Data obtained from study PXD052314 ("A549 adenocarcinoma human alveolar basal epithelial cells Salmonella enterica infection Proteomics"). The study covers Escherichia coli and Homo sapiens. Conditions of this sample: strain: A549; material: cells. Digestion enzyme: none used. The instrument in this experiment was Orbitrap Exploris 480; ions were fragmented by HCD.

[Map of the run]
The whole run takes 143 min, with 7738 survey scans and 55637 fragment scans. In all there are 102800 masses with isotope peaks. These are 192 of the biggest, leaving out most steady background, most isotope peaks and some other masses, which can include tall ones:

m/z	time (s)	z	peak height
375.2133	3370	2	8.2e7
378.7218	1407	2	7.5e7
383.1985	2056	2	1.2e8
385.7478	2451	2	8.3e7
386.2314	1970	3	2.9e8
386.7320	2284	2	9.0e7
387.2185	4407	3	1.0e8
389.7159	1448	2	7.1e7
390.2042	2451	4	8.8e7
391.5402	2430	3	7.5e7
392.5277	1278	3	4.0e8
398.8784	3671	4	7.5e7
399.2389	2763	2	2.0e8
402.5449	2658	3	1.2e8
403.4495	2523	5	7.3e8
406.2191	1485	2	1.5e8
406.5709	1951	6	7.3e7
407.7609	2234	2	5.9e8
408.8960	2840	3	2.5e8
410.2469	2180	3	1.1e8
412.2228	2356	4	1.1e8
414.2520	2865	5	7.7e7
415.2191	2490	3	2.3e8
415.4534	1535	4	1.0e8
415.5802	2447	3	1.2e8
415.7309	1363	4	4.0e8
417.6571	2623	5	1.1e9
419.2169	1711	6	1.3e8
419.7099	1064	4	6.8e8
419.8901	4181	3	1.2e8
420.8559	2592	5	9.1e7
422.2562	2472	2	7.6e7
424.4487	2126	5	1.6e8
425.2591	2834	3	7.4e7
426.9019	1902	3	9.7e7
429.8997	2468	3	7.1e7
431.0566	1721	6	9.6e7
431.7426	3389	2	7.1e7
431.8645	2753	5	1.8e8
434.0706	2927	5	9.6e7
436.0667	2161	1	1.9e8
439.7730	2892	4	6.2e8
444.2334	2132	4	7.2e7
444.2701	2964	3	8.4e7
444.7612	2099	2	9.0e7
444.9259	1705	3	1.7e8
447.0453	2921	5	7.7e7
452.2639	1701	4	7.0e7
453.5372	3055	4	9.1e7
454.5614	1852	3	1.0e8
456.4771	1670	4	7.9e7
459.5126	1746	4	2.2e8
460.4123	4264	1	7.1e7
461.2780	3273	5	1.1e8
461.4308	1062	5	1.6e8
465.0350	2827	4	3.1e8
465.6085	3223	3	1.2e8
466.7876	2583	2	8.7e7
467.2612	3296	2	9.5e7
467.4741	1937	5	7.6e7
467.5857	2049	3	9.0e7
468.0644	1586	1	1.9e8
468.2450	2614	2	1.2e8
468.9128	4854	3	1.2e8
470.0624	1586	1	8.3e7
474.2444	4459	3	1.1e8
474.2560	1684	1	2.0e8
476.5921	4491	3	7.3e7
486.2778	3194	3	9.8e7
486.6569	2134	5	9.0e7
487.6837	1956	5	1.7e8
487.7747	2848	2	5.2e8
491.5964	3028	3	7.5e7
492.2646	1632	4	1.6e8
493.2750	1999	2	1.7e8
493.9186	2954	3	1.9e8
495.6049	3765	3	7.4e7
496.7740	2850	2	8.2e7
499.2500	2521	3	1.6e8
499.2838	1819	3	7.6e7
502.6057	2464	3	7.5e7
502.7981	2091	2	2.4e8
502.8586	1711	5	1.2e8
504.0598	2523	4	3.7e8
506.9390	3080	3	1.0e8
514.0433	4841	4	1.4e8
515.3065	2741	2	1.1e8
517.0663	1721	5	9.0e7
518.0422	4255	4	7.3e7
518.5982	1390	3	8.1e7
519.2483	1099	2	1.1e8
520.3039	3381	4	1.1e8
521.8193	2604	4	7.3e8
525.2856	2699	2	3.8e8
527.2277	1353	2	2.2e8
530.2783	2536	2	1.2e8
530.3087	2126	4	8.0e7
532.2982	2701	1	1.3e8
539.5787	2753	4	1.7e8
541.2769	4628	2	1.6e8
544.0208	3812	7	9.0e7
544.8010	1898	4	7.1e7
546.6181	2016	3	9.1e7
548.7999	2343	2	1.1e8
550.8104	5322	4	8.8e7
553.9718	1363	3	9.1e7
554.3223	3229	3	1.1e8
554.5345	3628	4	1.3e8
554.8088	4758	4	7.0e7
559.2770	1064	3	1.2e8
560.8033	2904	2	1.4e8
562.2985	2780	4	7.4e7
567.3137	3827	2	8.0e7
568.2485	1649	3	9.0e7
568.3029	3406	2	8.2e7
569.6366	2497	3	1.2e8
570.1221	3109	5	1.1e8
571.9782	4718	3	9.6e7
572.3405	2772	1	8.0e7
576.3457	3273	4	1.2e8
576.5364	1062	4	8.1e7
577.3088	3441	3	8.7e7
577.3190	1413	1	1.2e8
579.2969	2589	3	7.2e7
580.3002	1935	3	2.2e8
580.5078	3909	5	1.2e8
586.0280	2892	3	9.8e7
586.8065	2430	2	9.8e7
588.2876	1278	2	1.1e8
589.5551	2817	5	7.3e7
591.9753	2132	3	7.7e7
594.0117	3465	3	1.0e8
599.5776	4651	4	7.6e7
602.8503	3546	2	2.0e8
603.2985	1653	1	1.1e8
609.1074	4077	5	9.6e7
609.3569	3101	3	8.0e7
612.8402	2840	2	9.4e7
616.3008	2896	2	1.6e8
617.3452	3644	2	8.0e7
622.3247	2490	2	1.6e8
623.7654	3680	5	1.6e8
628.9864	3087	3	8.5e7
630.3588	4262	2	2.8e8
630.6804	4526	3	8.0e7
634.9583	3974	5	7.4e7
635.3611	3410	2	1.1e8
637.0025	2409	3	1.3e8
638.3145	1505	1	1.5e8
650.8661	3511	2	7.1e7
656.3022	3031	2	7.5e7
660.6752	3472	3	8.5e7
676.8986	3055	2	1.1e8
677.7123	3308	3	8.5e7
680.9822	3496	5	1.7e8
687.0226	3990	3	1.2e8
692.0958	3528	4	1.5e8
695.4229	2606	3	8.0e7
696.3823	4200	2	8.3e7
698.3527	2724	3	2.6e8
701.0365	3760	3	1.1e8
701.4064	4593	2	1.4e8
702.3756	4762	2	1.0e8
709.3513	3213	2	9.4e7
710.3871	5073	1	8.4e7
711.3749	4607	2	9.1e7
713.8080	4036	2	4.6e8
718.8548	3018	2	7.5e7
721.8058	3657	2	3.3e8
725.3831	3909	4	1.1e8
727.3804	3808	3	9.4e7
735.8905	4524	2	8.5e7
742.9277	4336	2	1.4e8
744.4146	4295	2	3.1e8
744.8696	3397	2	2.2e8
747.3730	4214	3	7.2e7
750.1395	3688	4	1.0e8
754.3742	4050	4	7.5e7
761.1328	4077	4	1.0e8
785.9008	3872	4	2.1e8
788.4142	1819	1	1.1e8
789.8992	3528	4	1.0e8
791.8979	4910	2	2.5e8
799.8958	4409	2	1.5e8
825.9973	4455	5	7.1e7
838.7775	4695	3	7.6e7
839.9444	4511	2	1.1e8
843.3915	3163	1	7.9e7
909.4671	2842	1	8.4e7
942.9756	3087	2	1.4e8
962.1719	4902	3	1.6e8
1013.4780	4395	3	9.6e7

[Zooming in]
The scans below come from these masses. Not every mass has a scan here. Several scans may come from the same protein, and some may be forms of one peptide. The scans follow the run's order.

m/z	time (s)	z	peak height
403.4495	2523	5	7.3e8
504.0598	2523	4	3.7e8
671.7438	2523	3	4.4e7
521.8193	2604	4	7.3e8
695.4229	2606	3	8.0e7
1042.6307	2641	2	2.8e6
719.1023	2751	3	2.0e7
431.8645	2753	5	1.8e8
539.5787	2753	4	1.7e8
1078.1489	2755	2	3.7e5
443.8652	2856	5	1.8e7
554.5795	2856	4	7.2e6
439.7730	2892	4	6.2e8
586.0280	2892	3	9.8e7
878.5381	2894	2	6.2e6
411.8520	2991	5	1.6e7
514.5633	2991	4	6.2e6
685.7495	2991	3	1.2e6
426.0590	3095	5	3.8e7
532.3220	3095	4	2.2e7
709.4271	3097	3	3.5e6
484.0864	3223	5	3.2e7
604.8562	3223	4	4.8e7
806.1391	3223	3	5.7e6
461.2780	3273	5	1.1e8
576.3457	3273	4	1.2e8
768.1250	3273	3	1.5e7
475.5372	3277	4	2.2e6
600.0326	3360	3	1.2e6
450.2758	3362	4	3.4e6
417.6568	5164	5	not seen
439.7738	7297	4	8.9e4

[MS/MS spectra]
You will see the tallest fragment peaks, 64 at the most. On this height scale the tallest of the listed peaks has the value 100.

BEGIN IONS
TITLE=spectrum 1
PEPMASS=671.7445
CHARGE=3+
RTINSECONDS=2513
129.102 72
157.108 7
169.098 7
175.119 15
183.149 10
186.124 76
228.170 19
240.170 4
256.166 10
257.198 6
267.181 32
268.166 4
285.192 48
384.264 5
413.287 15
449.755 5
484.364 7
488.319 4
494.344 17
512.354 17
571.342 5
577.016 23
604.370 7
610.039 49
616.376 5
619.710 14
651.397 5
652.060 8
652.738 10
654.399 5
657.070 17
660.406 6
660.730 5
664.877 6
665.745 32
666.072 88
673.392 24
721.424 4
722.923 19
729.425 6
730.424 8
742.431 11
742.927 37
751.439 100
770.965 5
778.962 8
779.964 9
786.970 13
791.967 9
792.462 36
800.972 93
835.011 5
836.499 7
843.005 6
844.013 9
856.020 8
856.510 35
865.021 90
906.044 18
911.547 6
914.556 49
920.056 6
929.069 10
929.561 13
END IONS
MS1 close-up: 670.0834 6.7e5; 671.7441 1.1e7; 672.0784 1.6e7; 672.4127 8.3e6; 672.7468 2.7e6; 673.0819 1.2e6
Leading candidate: GKVKVGVNGFGRIGRLVTR
Reliability: 99%
Protein: Glyceraldehyde-3-phosphate dehydrogenase (GAPDH, P04406)
Explained peaks:
157.108 y1-H2O
169.098 b2-NH3
175.119 y1
186.124 b2
228.170 int(KV)
256.166 int(VGV)
257.198 a3
267.181 b3-H2O
268.166 b3-NH3
285.192 b3
413.287 b4
484.364 a5
488.319 y4
494.344 b5-H2O
512.354 b5
577.016 y16+++
610.039 y17+++
616.376 y11++
652.738 y18+++
664.877 y12-NH3++
665.745 precursor-H2O+++
666.072 precursor-NH3+++
673.392 y12++
722.923 y13++
742.431 y14-H2O++
742.927 y14-NH3++
751.439 y14++
791.967 y15-H2O++
792.462 y15-NH3++
800.972 y15++
856.020 y16-H2O++
856.510 y16-NH3++
865.021 y16++
906.044 y17-NH3++
911.547 b18-NH3++
914.556 y17++
920.056 b18++

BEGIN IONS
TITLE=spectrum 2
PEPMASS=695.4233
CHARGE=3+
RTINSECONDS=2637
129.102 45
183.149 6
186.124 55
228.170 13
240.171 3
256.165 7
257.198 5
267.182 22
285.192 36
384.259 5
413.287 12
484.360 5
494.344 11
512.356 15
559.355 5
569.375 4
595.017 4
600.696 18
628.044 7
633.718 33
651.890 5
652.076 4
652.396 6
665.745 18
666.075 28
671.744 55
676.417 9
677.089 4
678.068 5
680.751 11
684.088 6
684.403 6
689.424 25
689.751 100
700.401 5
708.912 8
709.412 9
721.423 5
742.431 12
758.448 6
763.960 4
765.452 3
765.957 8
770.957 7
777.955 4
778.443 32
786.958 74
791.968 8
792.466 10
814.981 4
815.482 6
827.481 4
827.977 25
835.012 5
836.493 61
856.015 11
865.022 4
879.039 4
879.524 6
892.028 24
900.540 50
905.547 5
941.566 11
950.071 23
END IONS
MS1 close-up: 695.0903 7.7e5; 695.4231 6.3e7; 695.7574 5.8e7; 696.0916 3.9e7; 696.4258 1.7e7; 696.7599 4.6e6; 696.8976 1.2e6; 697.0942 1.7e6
Relative to scan 1, this peptide measures about 71.04 Da heavier. The peaks in common include that scan's b2, b3, b4 and b5. Moved by the same mass, divided by the ion's charge: that scan's y4 to 559.355 (y5 here), y11++ to 651.890 (y12++ here), y12++ to 708.912 (y13++ here), y13++ to 758.448 (y14++ here), y14++ to 786.958 (y15++ here).
Leading candidate: GKVKVGVNGFGRIGRLVTRA
Reliability: 90%
Protein: Glyceraldehyde-3-phosphate dehydrogenase (GAPDH, P04406)
Explained peaks:
186.124 b2
228.170 int(KV)
256.165 int(VGV)
257.198 a3
267.182 b3-H2O
285.192 b3
384.259 int(VKVG)
413.287 b4
484.360 a5
494.344 b5-H2O
512.356 b5
559.355 y5
569.375 b6
600.696 y17+++
633.718 y18+++
651.890 y12++
652.396 y12++ isotope
676.417 y19+++
689.424 precursor-H2O+++
689.751 precursor-NH3+++
700.401 y13-NH3++
708.912 y13++
709.412 y13++ isotope
758.448 y14++
777.955 y15-H2O++
778.443 y15-NH3++
786.958 y15++
827.481 y16-H2O++
827.977 y16-NH3++
836.493 y16++
892.028 y17-NH3++
900.540 y17++
941.566 y18-NH3++
950.071 y18++

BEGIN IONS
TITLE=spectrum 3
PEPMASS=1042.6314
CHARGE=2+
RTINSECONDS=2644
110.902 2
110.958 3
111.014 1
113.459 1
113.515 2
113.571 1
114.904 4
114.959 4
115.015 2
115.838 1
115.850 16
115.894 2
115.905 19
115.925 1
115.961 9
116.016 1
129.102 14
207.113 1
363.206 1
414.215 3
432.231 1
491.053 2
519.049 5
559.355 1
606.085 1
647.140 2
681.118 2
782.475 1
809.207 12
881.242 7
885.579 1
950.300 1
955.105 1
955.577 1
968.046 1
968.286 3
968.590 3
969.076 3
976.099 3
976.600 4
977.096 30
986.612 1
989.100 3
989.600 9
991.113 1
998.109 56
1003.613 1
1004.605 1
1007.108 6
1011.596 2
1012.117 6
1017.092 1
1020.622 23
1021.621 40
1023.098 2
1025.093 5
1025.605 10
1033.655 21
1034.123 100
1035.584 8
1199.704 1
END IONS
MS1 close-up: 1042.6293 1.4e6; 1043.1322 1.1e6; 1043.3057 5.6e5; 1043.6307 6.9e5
Leading candidate: GKVKVGVNGFGRIGRLVTRA
Reliability: 60%
Protein: Glyceraldehyde-3-phosphate dehydrogenase (GAPDH, P04406), if the peptide is right
Explained peaks:
559.355 y5
782.475 b8
885.579 y8
989.100 b19-H2O++
989.600 b19-NH3++
998.109 b19++
1025.605 b11-H2O
1034.123 precursor-NH3++
1199.704 b12

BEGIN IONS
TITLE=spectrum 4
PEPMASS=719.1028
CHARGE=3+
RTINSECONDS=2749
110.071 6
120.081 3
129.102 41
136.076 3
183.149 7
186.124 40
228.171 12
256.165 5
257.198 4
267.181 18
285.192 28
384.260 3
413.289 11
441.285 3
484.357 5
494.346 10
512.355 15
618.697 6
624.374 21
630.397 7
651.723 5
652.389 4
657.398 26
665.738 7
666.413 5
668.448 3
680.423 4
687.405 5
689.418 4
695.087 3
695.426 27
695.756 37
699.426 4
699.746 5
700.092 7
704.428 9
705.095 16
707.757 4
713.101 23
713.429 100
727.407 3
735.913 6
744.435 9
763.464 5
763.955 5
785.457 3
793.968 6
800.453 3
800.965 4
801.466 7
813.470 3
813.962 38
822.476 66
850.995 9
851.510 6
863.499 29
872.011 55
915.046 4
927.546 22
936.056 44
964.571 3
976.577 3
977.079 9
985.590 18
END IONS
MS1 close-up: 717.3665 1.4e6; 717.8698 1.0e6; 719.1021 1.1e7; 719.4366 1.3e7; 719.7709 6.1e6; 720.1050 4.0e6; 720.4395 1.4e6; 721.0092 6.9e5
Compared with scan 2, the neutral mass is about 71.04 Da heavier. Recurring here: that scan's b2, b3, b4 and b5. Moved by the same mass, divided by the ion's charge: that scan's y5 to 630.397 (y6 here), y12++ to 687.405 (y13++ here), y13++ to 744.435 (y14++ here), y14++ to 793.968 (y15++ here), y15++ to 822.476 (y16++ here).
Leading candidate: GKVKVGVNGFGRIGRLVTRAA
Reliability: 90%
Protein: Glyceraldehyde-3-phosphate dehydrogenase (GAPDH, P04406)
Explained peaks:
120.081 immonium F
186.124 b2
228.171 int(KV)
256.165 int(VGV)
257.198 a3
267.181 b3-H2O
285.192 b3
384.260 int(VKVG)
413.289 b4
484.357 a5
494.346 b5-H2O
512.355 b5
624.374 y18+++
630.397 y6
657.398 y19+++
668.448 b7
687.405 y13++
700.092 y20+++
713.101 precursor-H2O+++
713.429 precursor-NH3+++
735.913 y14-NH3++
744.435 y14++
763.464 b15++
785.457 y15-NH3++
793.968 y15++
813.470 y16-H2O++
813.962 y16-NH3++
822.476 y16++
863.499 y17-NH3++
872.011 y17++
927.546 y18-NH3++
936.056 y18++
976.577 y19-H2O++
977.079 y19-NH3++
985.590 y19++

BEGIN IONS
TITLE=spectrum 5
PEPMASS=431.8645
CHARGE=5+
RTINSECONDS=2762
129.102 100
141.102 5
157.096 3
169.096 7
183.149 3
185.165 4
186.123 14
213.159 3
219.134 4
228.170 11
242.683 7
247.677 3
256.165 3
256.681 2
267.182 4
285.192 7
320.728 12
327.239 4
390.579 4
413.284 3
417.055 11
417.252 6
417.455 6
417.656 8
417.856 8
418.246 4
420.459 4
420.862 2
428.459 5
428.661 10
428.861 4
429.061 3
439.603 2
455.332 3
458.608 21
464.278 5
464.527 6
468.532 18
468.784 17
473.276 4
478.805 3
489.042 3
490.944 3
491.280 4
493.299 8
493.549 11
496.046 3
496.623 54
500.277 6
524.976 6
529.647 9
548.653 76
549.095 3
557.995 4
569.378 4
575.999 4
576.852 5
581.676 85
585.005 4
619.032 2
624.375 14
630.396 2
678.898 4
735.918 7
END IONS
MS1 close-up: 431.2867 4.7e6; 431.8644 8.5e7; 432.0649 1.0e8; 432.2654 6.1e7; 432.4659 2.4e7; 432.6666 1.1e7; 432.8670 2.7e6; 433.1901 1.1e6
Same neutral mass as scan 4, in a different charge state and at about the same time. Recurring here: scan 4's b2, b3, b4, y6 and y18+++.
Leading candidate: GKVKVGVNGFGRIGRLVTRAA
Reliability: 99%
Protein: Glyceraldehyde-3-phosphate dehydrogenase (GAPDH, P04406)
Explained peaks:
129.102 int(VG-CO)
157.096 int(VG)
169.096 b2-NH3
185.165 int(LV-CO)
186.123 b2
213.159 int(LV)
228.170 int(KV)
247.677 b5-H2O++
256.165 int(VGV)
256.681 b5++
267.182 b3-H2O
285.192 b3
327.239 int(VKV)
390.579 y11+++
413.284 b4
418.246 y4
420.459 y20^5
428.459 precursor-NH3^5
428.661 precursor-NH3^5 isotope
428.861 precursor-NH3^5 2nd isotope
429.061 precursor-NH3^5 3rd isotope
439.603 y12+++
455.332 int(KVKV)
458.608 y13+++
478.805 y9++
496.623 y14+++
500.277 y5-NH3
529.647 y15+++
548.653 y16+++
569.378 b6
576.852 y11-NH3++
581.676 y17+++
624.375 y18+++
630.396 y6
678.898 y13-NH3++
735.918 y14-NH3++

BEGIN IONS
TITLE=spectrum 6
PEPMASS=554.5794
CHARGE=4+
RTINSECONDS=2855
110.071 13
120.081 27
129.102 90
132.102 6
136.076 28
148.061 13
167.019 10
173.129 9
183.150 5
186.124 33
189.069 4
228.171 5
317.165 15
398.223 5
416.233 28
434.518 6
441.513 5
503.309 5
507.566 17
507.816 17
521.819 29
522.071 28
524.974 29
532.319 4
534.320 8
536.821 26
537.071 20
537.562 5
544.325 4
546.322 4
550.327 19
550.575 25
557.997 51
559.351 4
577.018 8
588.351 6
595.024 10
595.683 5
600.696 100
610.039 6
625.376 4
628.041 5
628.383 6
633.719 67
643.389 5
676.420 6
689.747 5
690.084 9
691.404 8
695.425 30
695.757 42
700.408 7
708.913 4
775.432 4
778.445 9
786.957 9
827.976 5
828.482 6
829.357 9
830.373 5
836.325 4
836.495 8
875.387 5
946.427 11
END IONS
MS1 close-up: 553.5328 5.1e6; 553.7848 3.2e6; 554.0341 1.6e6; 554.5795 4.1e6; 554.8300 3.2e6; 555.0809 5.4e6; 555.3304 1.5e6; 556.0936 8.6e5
Compared with scan 2, this peptide measures about 131.04 Da heavier. Shared peaks include scan 2's y5, y13++, y15++, y16++, y17+++, y18+++ and y19+++. Moved by the same mass: that scan's b2 to 317.165 (b3 here), b3 to 416.233 (b4 here), b4 to 544.325 (b5 here), b5 to 643.389 (b6 here).
Leading candidate: MGKVKVGVNGFGRIGRLVTRA
Reliability: 90%
Protein: Glyceraldehyde-3-phosphate dehydrogenase (GAPDH, P04406)
Explained peaks:
120.081 immonium F
186.124 int(GK)
189.069 b2
228.171 int(KV)
317.165 b3
398.223 b4-H2O
416.233 b4
507.566 y19++++
507.816 y19++++ isotope
521.819 y20++++
522.071 y20++++ isotope
524.974 y15+++
544.325 b5
550.327 precursor-NH3++++
550.575 precursor-NH3++++ isotope
557.997 y16+++
559.351 y5
600.696 y17+++
633.719 y18+++
643.389 b6
676.420 y19+++
695.425 y20+++
695.757 y20+++ isotope
708.913 y13++
778.445 y15-NH3++
786.957 y15++
827.976 y16-NH3++
828.482 y16-NH3++ isotope
836.495 y16++

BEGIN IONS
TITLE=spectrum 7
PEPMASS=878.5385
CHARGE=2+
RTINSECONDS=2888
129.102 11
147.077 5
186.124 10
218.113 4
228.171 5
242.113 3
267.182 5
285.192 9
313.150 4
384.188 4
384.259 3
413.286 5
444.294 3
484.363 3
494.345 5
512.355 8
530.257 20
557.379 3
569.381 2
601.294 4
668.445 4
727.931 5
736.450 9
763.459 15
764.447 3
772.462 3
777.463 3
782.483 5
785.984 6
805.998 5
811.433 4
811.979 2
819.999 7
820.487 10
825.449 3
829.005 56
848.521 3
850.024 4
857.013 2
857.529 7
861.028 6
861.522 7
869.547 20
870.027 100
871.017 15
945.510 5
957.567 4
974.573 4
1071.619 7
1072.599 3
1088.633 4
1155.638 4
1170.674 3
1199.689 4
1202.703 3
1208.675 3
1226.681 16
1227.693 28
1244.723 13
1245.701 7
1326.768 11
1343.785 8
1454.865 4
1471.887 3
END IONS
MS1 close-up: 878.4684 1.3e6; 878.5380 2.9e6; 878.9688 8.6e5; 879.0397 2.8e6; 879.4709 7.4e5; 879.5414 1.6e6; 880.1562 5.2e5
Compared with scan 1, the neutral mass is about 257.15 Da lighter. Shared peaks include that scan's b2, b3, b4 and b5. Moved by the same mass, divided by the ion's charge: that scan's y16++ to 736.450 (y14++ here), y17++ to 785.984 (y15++ here).
Leading candidate: GKVKVGVNGFGRIGRLV
Reliability: 99%
Protein: Glyceraldehyde-3-phosphate dehydrogenase (GAPDH, P04406)
Explained peaks:
186.124 b2
228.171 int(KV)
267.182 b3-H2O
285.192 b3
384.259 int(VKVG)
413.286 b4
444.294 y4
484.363 a5
494.345 b5-H2O
512.355 b5
557.379 y5
569.381 b6
668.445 b7
727.931 y14-NH3++
736.450 y14++
763.459 b15++
777.463 y15-NH3++
782.483 b8
785.984 y15++
819.999 b16++
850.024 y16++
869.547 precursor-H2O++
870.027 precursor-NH3++
957.567 y9-NH3
1071.619 y10-NH3
1088.633 y10
1170.674 y11-NH3
1199.689 b12
1227.693 y12-NH3
1244.723 y12
1326.768 y13-NH3
1343.785 y13
1454.865 y14-NH3
1471.887 y14

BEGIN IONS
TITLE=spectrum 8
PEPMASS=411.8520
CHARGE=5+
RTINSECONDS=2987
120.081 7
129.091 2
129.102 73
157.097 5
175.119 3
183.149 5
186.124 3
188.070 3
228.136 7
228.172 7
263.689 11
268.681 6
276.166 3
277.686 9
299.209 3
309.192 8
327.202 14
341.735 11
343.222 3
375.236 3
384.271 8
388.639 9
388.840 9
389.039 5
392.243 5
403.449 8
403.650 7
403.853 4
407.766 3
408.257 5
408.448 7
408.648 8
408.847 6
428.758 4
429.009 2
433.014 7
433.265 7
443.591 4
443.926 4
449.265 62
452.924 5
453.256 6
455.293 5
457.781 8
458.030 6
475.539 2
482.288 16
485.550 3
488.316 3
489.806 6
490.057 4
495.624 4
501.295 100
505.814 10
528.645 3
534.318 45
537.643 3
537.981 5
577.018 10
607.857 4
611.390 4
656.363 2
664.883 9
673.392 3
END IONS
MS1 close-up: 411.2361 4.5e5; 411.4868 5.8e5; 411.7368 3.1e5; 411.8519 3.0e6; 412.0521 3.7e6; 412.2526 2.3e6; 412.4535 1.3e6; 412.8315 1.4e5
Against scan 1, this peptide measures about 42.01 Da heavier. The peaks in common include scan 1's y1, y4, y12++ and y16+++. Shifted by that mass: that scan's b2 to 228.136, b3 to 327.202, b4 to 455.293.
Leading candidate: [+42.0106]-GKVKVGVNGFGRIGRLVTR
Reliability: 99%
Protein: Glyceraldehyde-3-phosphate dehydrogenase (GAPDH, P04406)
Explained peaks:
120.081 immonium F
129.102 int(VG-CO)
157.097 int(VG)
175.119 y1
228.136 b2
228.172 int(KV)
268.681 b5-H2O++
276.166 y2
277.686 b5++
299.209 a3
309.192 b3-H2O
327.202 b3
343.222 y9+++
375.236 y3
392.243 y10+++
407.766 y7++
408.448 precursor-NH3^5
408.648 precursor-NH3^5 isotope
408.847 precursor-NH3^5 2nd isotope
449.265 y12+++
455.293 b4
482.288 y13+++
488.316 y4
501.295 y14+++
505.814 y9-NH3++
534.318 y15+++
577.018 y16+++
607.857 y11-NH3++
611.390 b6
664.883 y12-NH3++
673.392 y12++

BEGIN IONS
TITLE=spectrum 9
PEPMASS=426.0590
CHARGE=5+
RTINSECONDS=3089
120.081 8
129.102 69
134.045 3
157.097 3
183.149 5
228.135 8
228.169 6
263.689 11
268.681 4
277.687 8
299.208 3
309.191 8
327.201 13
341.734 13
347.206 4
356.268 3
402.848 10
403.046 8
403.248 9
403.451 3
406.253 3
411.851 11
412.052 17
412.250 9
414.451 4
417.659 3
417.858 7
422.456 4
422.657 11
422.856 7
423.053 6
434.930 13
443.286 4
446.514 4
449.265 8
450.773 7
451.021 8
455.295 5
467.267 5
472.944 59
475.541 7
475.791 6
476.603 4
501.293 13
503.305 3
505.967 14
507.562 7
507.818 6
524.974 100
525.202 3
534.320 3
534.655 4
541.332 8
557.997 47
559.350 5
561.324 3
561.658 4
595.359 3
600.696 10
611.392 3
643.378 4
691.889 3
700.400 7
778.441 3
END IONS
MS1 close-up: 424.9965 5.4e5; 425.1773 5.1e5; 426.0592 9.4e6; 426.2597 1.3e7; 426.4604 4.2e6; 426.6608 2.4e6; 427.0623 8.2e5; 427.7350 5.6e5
Compared with scan 2, this peptide measures about 42.01 Da heavier. The peaks in common include that scan's y17+++. Moved by the same mass: scan 2's b2 to 228.135, b3 to 327.201, b4 to 455.295, b6 to 611.392.
Leading candidate: [+42.0106]-GKVKVGVNGFGRIGRLVTRA
Reliability: 99%
Protein: Glyceraldehyde-3-phosphate dehydrogenase (GAPDH, P04406)
Explained peaks:
120.081 immonium F
129.102 int(VG-CO)
157.097 int(VG)
228.135 b2
228.169 int(KV)
268.681 b5-H2O++
277.687 b5++
299.208 a3
309.191 b3-H2O
327.201 b3
347.206 y3
356.268 int(KVK)
406.253 y19^5
422.456 precursor-H2O^5
422.657 precursor-NH3^5
422.856 precursor-NH3^5 isotope
423.053 precursor-NH3^5 2nd isotope
434.930 y12+++
443.286 y8++
455.295 b4
472.944 y13+++
505.967 y14+++
524.974 y15+++
541.332 y10-NH3++
557.997 y16+++
600.696 y17+++
611.392 b6
643.378 y12-NH3++
700.400 y13-NH3++
778.441 y15-NH3++

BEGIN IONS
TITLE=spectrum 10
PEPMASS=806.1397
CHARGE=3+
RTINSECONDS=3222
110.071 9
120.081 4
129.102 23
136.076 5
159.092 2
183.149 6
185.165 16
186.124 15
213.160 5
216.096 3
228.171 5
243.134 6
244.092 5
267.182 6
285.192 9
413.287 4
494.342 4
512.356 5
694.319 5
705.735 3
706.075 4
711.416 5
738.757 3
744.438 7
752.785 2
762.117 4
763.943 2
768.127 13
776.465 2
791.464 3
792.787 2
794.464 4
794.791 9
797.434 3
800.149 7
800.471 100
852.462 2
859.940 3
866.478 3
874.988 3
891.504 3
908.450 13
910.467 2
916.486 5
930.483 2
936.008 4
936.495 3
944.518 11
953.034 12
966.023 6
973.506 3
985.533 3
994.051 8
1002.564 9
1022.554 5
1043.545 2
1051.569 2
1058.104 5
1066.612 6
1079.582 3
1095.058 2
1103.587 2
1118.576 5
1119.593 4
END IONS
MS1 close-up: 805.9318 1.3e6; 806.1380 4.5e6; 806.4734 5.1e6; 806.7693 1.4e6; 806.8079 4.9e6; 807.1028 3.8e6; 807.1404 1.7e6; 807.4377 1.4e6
Relative to scan 4, this peptide measures about 261.11 Da heavier. Recurring here: that scan's b2, b3, b4 and b5. Shifted by that mass, divided by the ion's charge: that scan's y6 to 891.504 (y8 here), y14++ to 874.988 (y16++ here), y16++ to 953.034 (y18++ here), y17++ to 1002.564 (y19++ here), y18++ to 1066.612 (y20++ here).
Leading candidate: GKVKVGVNGFGRIGRLVTRAAFN
Reliability: 90%
Protein: Glyceraldehyde-3-phosphate dehydrogenase (GAPDH, P04406)
Explained peaks:
120.081 immonium F
185.165 int(LV-CO)
186.124 b2
213.160 int(LV)
228.171 int(KV)
267.182 b3-H2O
285.192 b3
413.287 b4
494.342 b5-H2O
512.356 b5
711.416 y20+++
744.438 y21+++
800.471 precursor-NH3+++
866.478 y16-NH3++
874.988 y16++
891.504 y8
944.518 y18-NH3++
953.034 y18++
994.051 y19-NH3++
1002.564 y19++
1058.104 y20-NH3++
1066.612 y20++

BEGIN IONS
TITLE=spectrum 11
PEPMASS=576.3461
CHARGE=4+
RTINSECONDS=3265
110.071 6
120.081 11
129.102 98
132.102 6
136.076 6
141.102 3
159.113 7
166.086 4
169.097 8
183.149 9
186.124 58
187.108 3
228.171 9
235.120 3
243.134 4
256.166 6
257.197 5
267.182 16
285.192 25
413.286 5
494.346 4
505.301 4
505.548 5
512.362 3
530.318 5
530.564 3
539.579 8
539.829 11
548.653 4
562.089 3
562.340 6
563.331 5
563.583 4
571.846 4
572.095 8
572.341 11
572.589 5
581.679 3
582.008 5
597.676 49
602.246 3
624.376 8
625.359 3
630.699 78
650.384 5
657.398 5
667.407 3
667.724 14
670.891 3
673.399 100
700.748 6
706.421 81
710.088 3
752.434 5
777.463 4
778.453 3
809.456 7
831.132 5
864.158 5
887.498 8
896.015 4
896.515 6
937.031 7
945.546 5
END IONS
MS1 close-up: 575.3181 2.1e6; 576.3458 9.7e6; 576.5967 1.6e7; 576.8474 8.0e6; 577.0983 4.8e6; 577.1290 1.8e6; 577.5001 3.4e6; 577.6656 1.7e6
Against scan 10, the neutral mass is about 114.04 Da lighter. Recurring here: that scan's b2, b3 and b4. Shifted by that mass, divided by the ion's charge: scan 10's y8 to 777.463 (y7 here), y18++ to 896.015 (y17++ here), y19++ to 945.546 (y18++ here), y20+++ to 673.399 (y19+++ here), y21+++ to 706.421 (y20+++ here).
Leading candidate: GKVKVGVNGFGRIGRLVTRAAF
Reliability: 90%
Protein: Glyceraldehyde-3-phosphate dehydrogenase (GAPDH, P04406)
Explained peaks:
120.081 immonium F
166.086 y1
169.097 b2-NH3
186.124 b2
228.171 int(KV)
256.166 int(VGV)
257.197 a3
267.182 b3-H2O
285.192 b3
413.286 b4
494.346 b5-H2O
505.301 y19++++
505.548 y19++++ isotope
562.089 y21++++
562.340 y21++++ isotope
571.846 precursor-H2O++++
572.095 precursor-NH3++++
572.341 precursor-NH3++++ isotope
572.589 precursor-NH3++++ 2nd isotope
597.676 y17+++
630.699 y18+++
650.384 y12-NH3++
673.399 y19+++
706.421 y20+++
752.434 y14-NH3++
777.463 y7
809.456 y15-NH3++
887.498 y17-NH3++
896.015 y17++
896.515 y17++ isotope
937.031 y18-NH3++
945.546 y18++

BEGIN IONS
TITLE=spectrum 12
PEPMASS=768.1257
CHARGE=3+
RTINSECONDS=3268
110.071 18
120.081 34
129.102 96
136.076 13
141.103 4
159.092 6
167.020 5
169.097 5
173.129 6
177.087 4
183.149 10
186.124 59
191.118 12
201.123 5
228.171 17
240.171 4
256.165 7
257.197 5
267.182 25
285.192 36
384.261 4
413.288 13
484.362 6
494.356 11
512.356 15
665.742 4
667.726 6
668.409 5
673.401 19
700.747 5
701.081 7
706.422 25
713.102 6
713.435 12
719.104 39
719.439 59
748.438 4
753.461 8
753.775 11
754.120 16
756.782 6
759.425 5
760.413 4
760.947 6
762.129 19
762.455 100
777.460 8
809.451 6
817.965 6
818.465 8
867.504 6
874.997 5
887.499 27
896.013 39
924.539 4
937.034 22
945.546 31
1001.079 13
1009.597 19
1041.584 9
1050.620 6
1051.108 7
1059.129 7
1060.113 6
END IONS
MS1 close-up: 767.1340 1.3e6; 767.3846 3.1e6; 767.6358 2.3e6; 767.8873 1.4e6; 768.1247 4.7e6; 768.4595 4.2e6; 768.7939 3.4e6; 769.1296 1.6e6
Same neutral mass as scan 11, at another charge and at about the same time. Shared peaks include that scan's b2, b3, b4, y7, y17++, y18++, y19+++ and y20+++.
Leading candidate: GKVKVGVNGFGRIGRLVTRAAF
Reliability: 90%
Protein: Glyceraldehyde-3-phosphate dehydrogenase (GAPDH, P04406)
Explained peaks:
120.081 immonium F
169.097 b2-NH3
173.129 int(VT-CO)
186.124 b2
201.123 int(VT)
228.171 int(KV)
256.165 int(VGV)
257.197 a3
267.182 b3-H2O
285.192 b3
384.261 int(VKVG)
413.288 b4
484.362 a5
512.356 b5
673.401 y19+++
706.422 y20+++
760.947 y14++
762.129 precursor-H2O+++
762.455 precursor-NH3+++
777.460 y7
809.451 y15-NH3++
817.965 y15++
818.465 y15++ isotope
867.504 y16++
887.499 y17-NH3++
896.013 y17++
937.034 y18-NH3++
945.546 y18++
1001.079 y19-NH3++
1009.597 y19++
1050.620 y20-NH3++
1059.129 y20++

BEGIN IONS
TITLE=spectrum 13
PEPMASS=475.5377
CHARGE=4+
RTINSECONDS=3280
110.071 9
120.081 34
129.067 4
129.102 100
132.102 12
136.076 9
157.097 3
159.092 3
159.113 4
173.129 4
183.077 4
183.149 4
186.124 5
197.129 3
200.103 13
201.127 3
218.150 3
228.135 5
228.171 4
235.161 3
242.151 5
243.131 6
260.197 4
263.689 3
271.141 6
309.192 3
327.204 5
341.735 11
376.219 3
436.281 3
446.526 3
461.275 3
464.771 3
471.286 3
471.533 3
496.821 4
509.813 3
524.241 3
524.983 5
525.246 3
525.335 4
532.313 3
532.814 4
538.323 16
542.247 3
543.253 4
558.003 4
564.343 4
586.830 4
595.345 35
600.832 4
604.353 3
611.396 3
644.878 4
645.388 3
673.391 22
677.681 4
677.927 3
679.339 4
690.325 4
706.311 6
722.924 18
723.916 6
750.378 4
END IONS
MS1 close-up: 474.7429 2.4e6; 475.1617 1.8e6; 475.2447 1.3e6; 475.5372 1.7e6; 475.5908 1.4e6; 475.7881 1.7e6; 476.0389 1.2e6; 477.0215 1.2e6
Against scan 8, the neutral mass is about 156.10 Da lighter. The peaks in common include scan 8's b2 and b3. Moved by the same mass, divided by the ion's charge: that scan's y12++ to 595.345 (y11++ here), y16+++ to 524.983 (y15+++ here).
Leading candidate: [+42.0106]-GKVKVGVNGFGRIGRLVT
Reliability: 99%
Protein: Glyceraldehyde-3-phosphate dehydrogenase (GAPDH, P04406)
Explained peaks:
120.081 immonium F
201.127 y2-H2O
228.135 b2
271.141 int(GVN)
309.192 b3-H2O
327.204 b3
436.281 y8++
509.813 y9++
524.983 y15+++
538.323 y10++
558.003 y16+++
586.830 y11-NH3++
595.345 y11++
644.878 y12++
673.391 y13++
722.924 y14++

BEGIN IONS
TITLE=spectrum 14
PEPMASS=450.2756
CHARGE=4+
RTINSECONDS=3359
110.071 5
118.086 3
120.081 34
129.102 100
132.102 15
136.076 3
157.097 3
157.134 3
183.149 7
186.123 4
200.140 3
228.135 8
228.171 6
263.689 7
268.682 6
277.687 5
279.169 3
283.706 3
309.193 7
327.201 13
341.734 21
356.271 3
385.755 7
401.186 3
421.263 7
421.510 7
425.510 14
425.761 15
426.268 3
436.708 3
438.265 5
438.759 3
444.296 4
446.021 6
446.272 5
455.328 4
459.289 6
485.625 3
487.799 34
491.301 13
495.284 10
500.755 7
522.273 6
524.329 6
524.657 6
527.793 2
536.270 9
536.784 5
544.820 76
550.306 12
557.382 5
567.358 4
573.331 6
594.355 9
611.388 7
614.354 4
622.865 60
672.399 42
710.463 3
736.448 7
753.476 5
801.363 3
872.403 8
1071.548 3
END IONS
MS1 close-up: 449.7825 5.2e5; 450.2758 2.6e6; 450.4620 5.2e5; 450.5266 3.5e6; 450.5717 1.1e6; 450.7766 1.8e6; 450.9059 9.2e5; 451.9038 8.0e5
Against scan 7, the neutral mass is about 42.01 Da heavier. Shared peaks include that scan's y4, y5 and y14++. Shifted by that mass: scan 7's b2 to 228.135, b3 to 327.201, b6 to 611.388, b7 to 710.463.
Leading candidate: [+42.0106]-GKVKVGVNGFGRIGRLV
Reliability: 99%
Protein: Glyceraldehyde-3-phosphate dehydrogenase (GAPDH, P04406)
Explained peaks:
118.086 y1
120.081 immonium F
129.102 int(VG-CO)
157.097 int(VG)
200.140 a2
228.135 b2
228.171 int(KV)
268.682 b5-H2O++
277.687 b5++
309.193 b3-H2O
327.201 b3
385.755 y7++
444.296 y4
446.021 precursor-NH3++++
446.272 precursor-NH3++++ isotope
459.289 y8++
487.799 y9++
491.301 y14+++
524.329 y15+++
544.820 y10++
557.382 y5
594.355 y11++
611.388 b6
614.354 y12-NH3++
622.865 y12++
672.399 y13++
710.463 b7
736.448 y14++
753.476 y7-NH3

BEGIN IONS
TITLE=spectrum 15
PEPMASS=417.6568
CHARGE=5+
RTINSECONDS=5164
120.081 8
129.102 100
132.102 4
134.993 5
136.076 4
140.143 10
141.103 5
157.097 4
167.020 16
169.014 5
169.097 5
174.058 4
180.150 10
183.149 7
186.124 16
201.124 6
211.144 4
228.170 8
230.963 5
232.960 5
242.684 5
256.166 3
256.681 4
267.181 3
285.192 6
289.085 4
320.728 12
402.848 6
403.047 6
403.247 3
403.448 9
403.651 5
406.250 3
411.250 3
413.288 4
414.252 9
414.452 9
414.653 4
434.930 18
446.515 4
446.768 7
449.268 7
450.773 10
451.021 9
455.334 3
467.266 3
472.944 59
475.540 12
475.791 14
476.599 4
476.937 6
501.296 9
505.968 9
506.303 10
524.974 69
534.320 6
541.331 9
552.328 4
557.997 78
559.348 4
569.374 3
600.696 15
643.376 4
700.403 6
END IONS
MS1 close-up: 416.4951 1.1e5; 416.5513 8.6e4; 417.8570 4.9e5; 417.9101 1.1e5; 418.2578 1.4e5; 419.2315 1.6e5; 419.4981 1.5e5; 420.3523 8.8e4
Same neutral mass as scan 2, at another charge, but 42 min later. Recurring here: scan 2's b2, b3, b4, b6 and y17+++.
Leading candidate: GKVKVGVNGFGRIGRLVTRA
Reliability: 90%
Protein: Glyceraldehyde-3-phosphate dehydrogenase (GAPDH, P04406)
Explained peaks:
120.081 immonium F
129.102 int(VG-CO)
157.097 int(VG)
169.097 b2-NH3
186.124 b2
201.124 int(VT)
228.170 int(KV)
256.166 int(VGV)
256.681 b5++
267.181 b3-H2O
285.192 b3
406.250 y19^5
411.250 b9-H2O++
413.288 b4
414.252 precursor-NH3^5
414.452 precursor-NH3^5 isotope
414.653 precursor-NH3^5 2nd isotope
434.930 y12+++
455.334 int(KVKV)
472.944 y13+++
505.968 y14+++
506.303 y14+++ isotope
524.974 y15+++
541.331 y10-NH3++
557.997 y16+++
569.374 b6
600.696 y17+++
643.376 y12-NH3++
700.403 y13-NH3++

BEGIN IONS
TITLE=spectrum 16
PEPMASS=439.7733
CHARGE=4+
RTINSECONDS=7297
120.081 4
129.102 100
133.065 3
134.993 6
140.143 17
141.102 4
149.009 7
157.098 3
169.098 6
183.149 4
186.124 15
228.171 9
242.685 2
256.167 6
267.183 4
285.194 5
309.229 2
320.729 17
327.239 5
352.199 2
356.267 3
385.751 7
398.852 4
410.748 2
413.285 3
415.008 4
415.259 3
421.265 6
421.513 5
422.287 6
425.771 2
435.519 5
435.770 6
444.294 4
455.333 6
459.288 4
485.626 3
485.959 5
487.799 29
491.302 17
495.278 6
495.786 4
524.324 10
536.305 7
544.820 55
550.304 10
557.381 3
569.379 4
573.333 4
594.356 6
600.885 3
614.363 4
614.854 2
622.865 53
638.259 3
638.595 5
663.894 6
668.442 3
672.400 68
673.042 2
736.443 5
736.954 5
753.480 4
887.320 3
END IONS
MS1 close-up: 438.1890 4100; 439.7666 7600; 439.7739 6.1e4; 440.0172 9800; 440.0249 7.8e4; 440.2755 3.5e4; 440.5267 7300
Same neutral mass as scan 7, at another charge, but 73 min later. Recurring here: that scan's b2, b3, b4, b6, b7, y4, y5 and y14++.
Leading candidate: GKVKVGVNGFGRIGRLV
Reliability: 99%
Protein: Glyceraldehyde-3-phosphate dehydrogenase (GAPDH, P04406)
Explained peaks:
120.081 immonium F
129.102 int(VG-CO)
157.098 int(VG)
169.098 b2-NH3
186.124 b2
228.171 int(KV)
256.167 int(VGV)
267.183 b3-H2O
285.194 b3
327.239 int(VKV)
356.267 int(KVK)
385.751 y7++
413.285 b4
435.519 precursor-NH3++++
435.770 precursor-NH3++++ isotope
444.294 y4
455.333 int(KVKV)
459.288 y8++
487.799 y9++
491.302 y14+++
524.324 y15+++
536.305 y10-NH3++
544.820 y10++
557.381 y5
569.379 b6
594.356 y11++
622.865 y12++
663.894 y13-NH3++
668.442 b7
672.400 y13++
736.443 y14++
753.480 y7-NH3

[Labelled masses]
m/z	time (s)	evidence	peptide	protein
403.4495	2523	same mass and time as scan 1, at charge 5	GKVKVGVNGFGRIGRLVTR	GAPDH
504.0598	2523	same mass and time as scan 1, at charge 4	GKVKVGVNGFGRIGRLVTR	GAPDH
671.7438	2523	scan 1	GKVKVGVNGFGRIGRLVTR	GAPDH
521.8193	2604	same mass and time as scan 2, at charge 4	GKVKVGVNGFGRIGRLVTRA	GAPDH
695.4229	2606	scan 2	GKVKVGVNGFGRIGRLVTRA	GAPDH
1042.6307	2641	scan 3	GKVKVGVNGFGRIGRLVTRA (uncertain)	GAPDH, if the peptide is right
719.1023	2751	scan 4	GKVKVGVNGFGRIGRLVTRAA	GAPDH
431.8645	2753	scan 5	GKVKVGVNGFGRIGRLVTRAA	GAPDH
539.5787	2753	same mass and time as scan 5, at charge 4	GKVKVGVNGFGRIGRLVTRAA	GAPDH
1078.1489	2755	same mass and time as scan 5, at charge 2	GKVKVGVNGFGRIGRLVTRAA	GAPDH
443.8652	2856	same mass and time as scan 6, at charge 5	MGKVKVGVNGFGRIGRLVTRA	GAPDH
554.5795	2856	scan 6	MGKVKVGVNGFGRIGRLVTRA	GAPDH
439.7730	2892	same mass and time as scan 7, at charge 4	GKVKVGVNGFGRIGRLV	GAPDH
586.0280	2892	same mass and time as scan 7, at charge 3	GKVKVGVNGFGRIGRLV	GAPDH
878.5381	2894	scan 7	GKVKVGVNGFGRIGRLV	GAPDH
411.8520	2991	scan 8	[+42.0106]-GKVKVGVNGFGRIGRLVTR	GAPDH
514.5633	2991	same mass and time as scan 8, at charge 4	[+42.0106]-GKVKVGVNGFGRIGRLVTR	GAPDH
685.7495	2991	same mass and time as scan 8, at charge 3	[+42.0106]-GKVKVGVNGFGRIGRLVTR	GAPDH
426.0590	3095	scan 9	[+42.0106]-GKVKVGVNGFGRIGRLVTRA	GAPDH
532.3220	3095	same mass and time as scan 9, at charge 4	[+42.0106]-GKVKVGVNGFGRIGRLVTRA	GAPDH
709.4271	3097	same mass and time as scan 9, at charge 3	[+42.0106]-GKVKVGVNGFGRIGRLVTRA	GAPDH
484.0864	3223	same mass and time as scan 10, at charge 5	GKVKVGVNGFGRIGRLVTRAAFN	GAPDH
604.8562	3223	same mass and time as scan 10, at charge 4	GKVKVGVNGFGRIGRLVTRAAFN	GAPDH
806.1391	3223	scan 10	GKVKVGVNGFGRIGRLVTRAAFN	GAPDH
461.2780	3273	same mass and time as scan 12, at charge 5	GKVKVGVNGFGRIGRLVTRAAF	GAPDH
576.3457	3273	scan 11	GKVKVGVNGFGRIGRLVTRAAF	GAPDH
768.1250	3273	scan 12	GKVKVGVNGFGRIGRLVTRAAF	GAPDH
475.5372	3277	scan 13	[+42.0106]-GKVKVGVNGFGRIGRLVT	GAPDH
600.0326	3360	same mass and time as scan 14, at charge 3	[+42.0106]-GKVKVGVNGFGRIGRLV	GAPDH
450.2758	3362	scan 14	[+42.0106]-GKVKVGVNGFGRIGRLV	GAPDH
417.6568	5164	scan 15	GKVKVGVNGFGRIGRLVTRA	GAPDH
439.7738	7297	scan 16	GKVKVGVNGFGRIGRLV	GAPDH

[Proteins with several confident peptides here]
- Scans 1, 2, 4, 5, 6, 7, 8, 9, 10, 11, 12, 13, 14, 15 and 16: 8 peptides of Glyceraldehyde-3-phosphate dehydrogenase (GAPDH, P04406). These scans cover residues 1-24 of its 335 residues. Scan 3 may belong here too.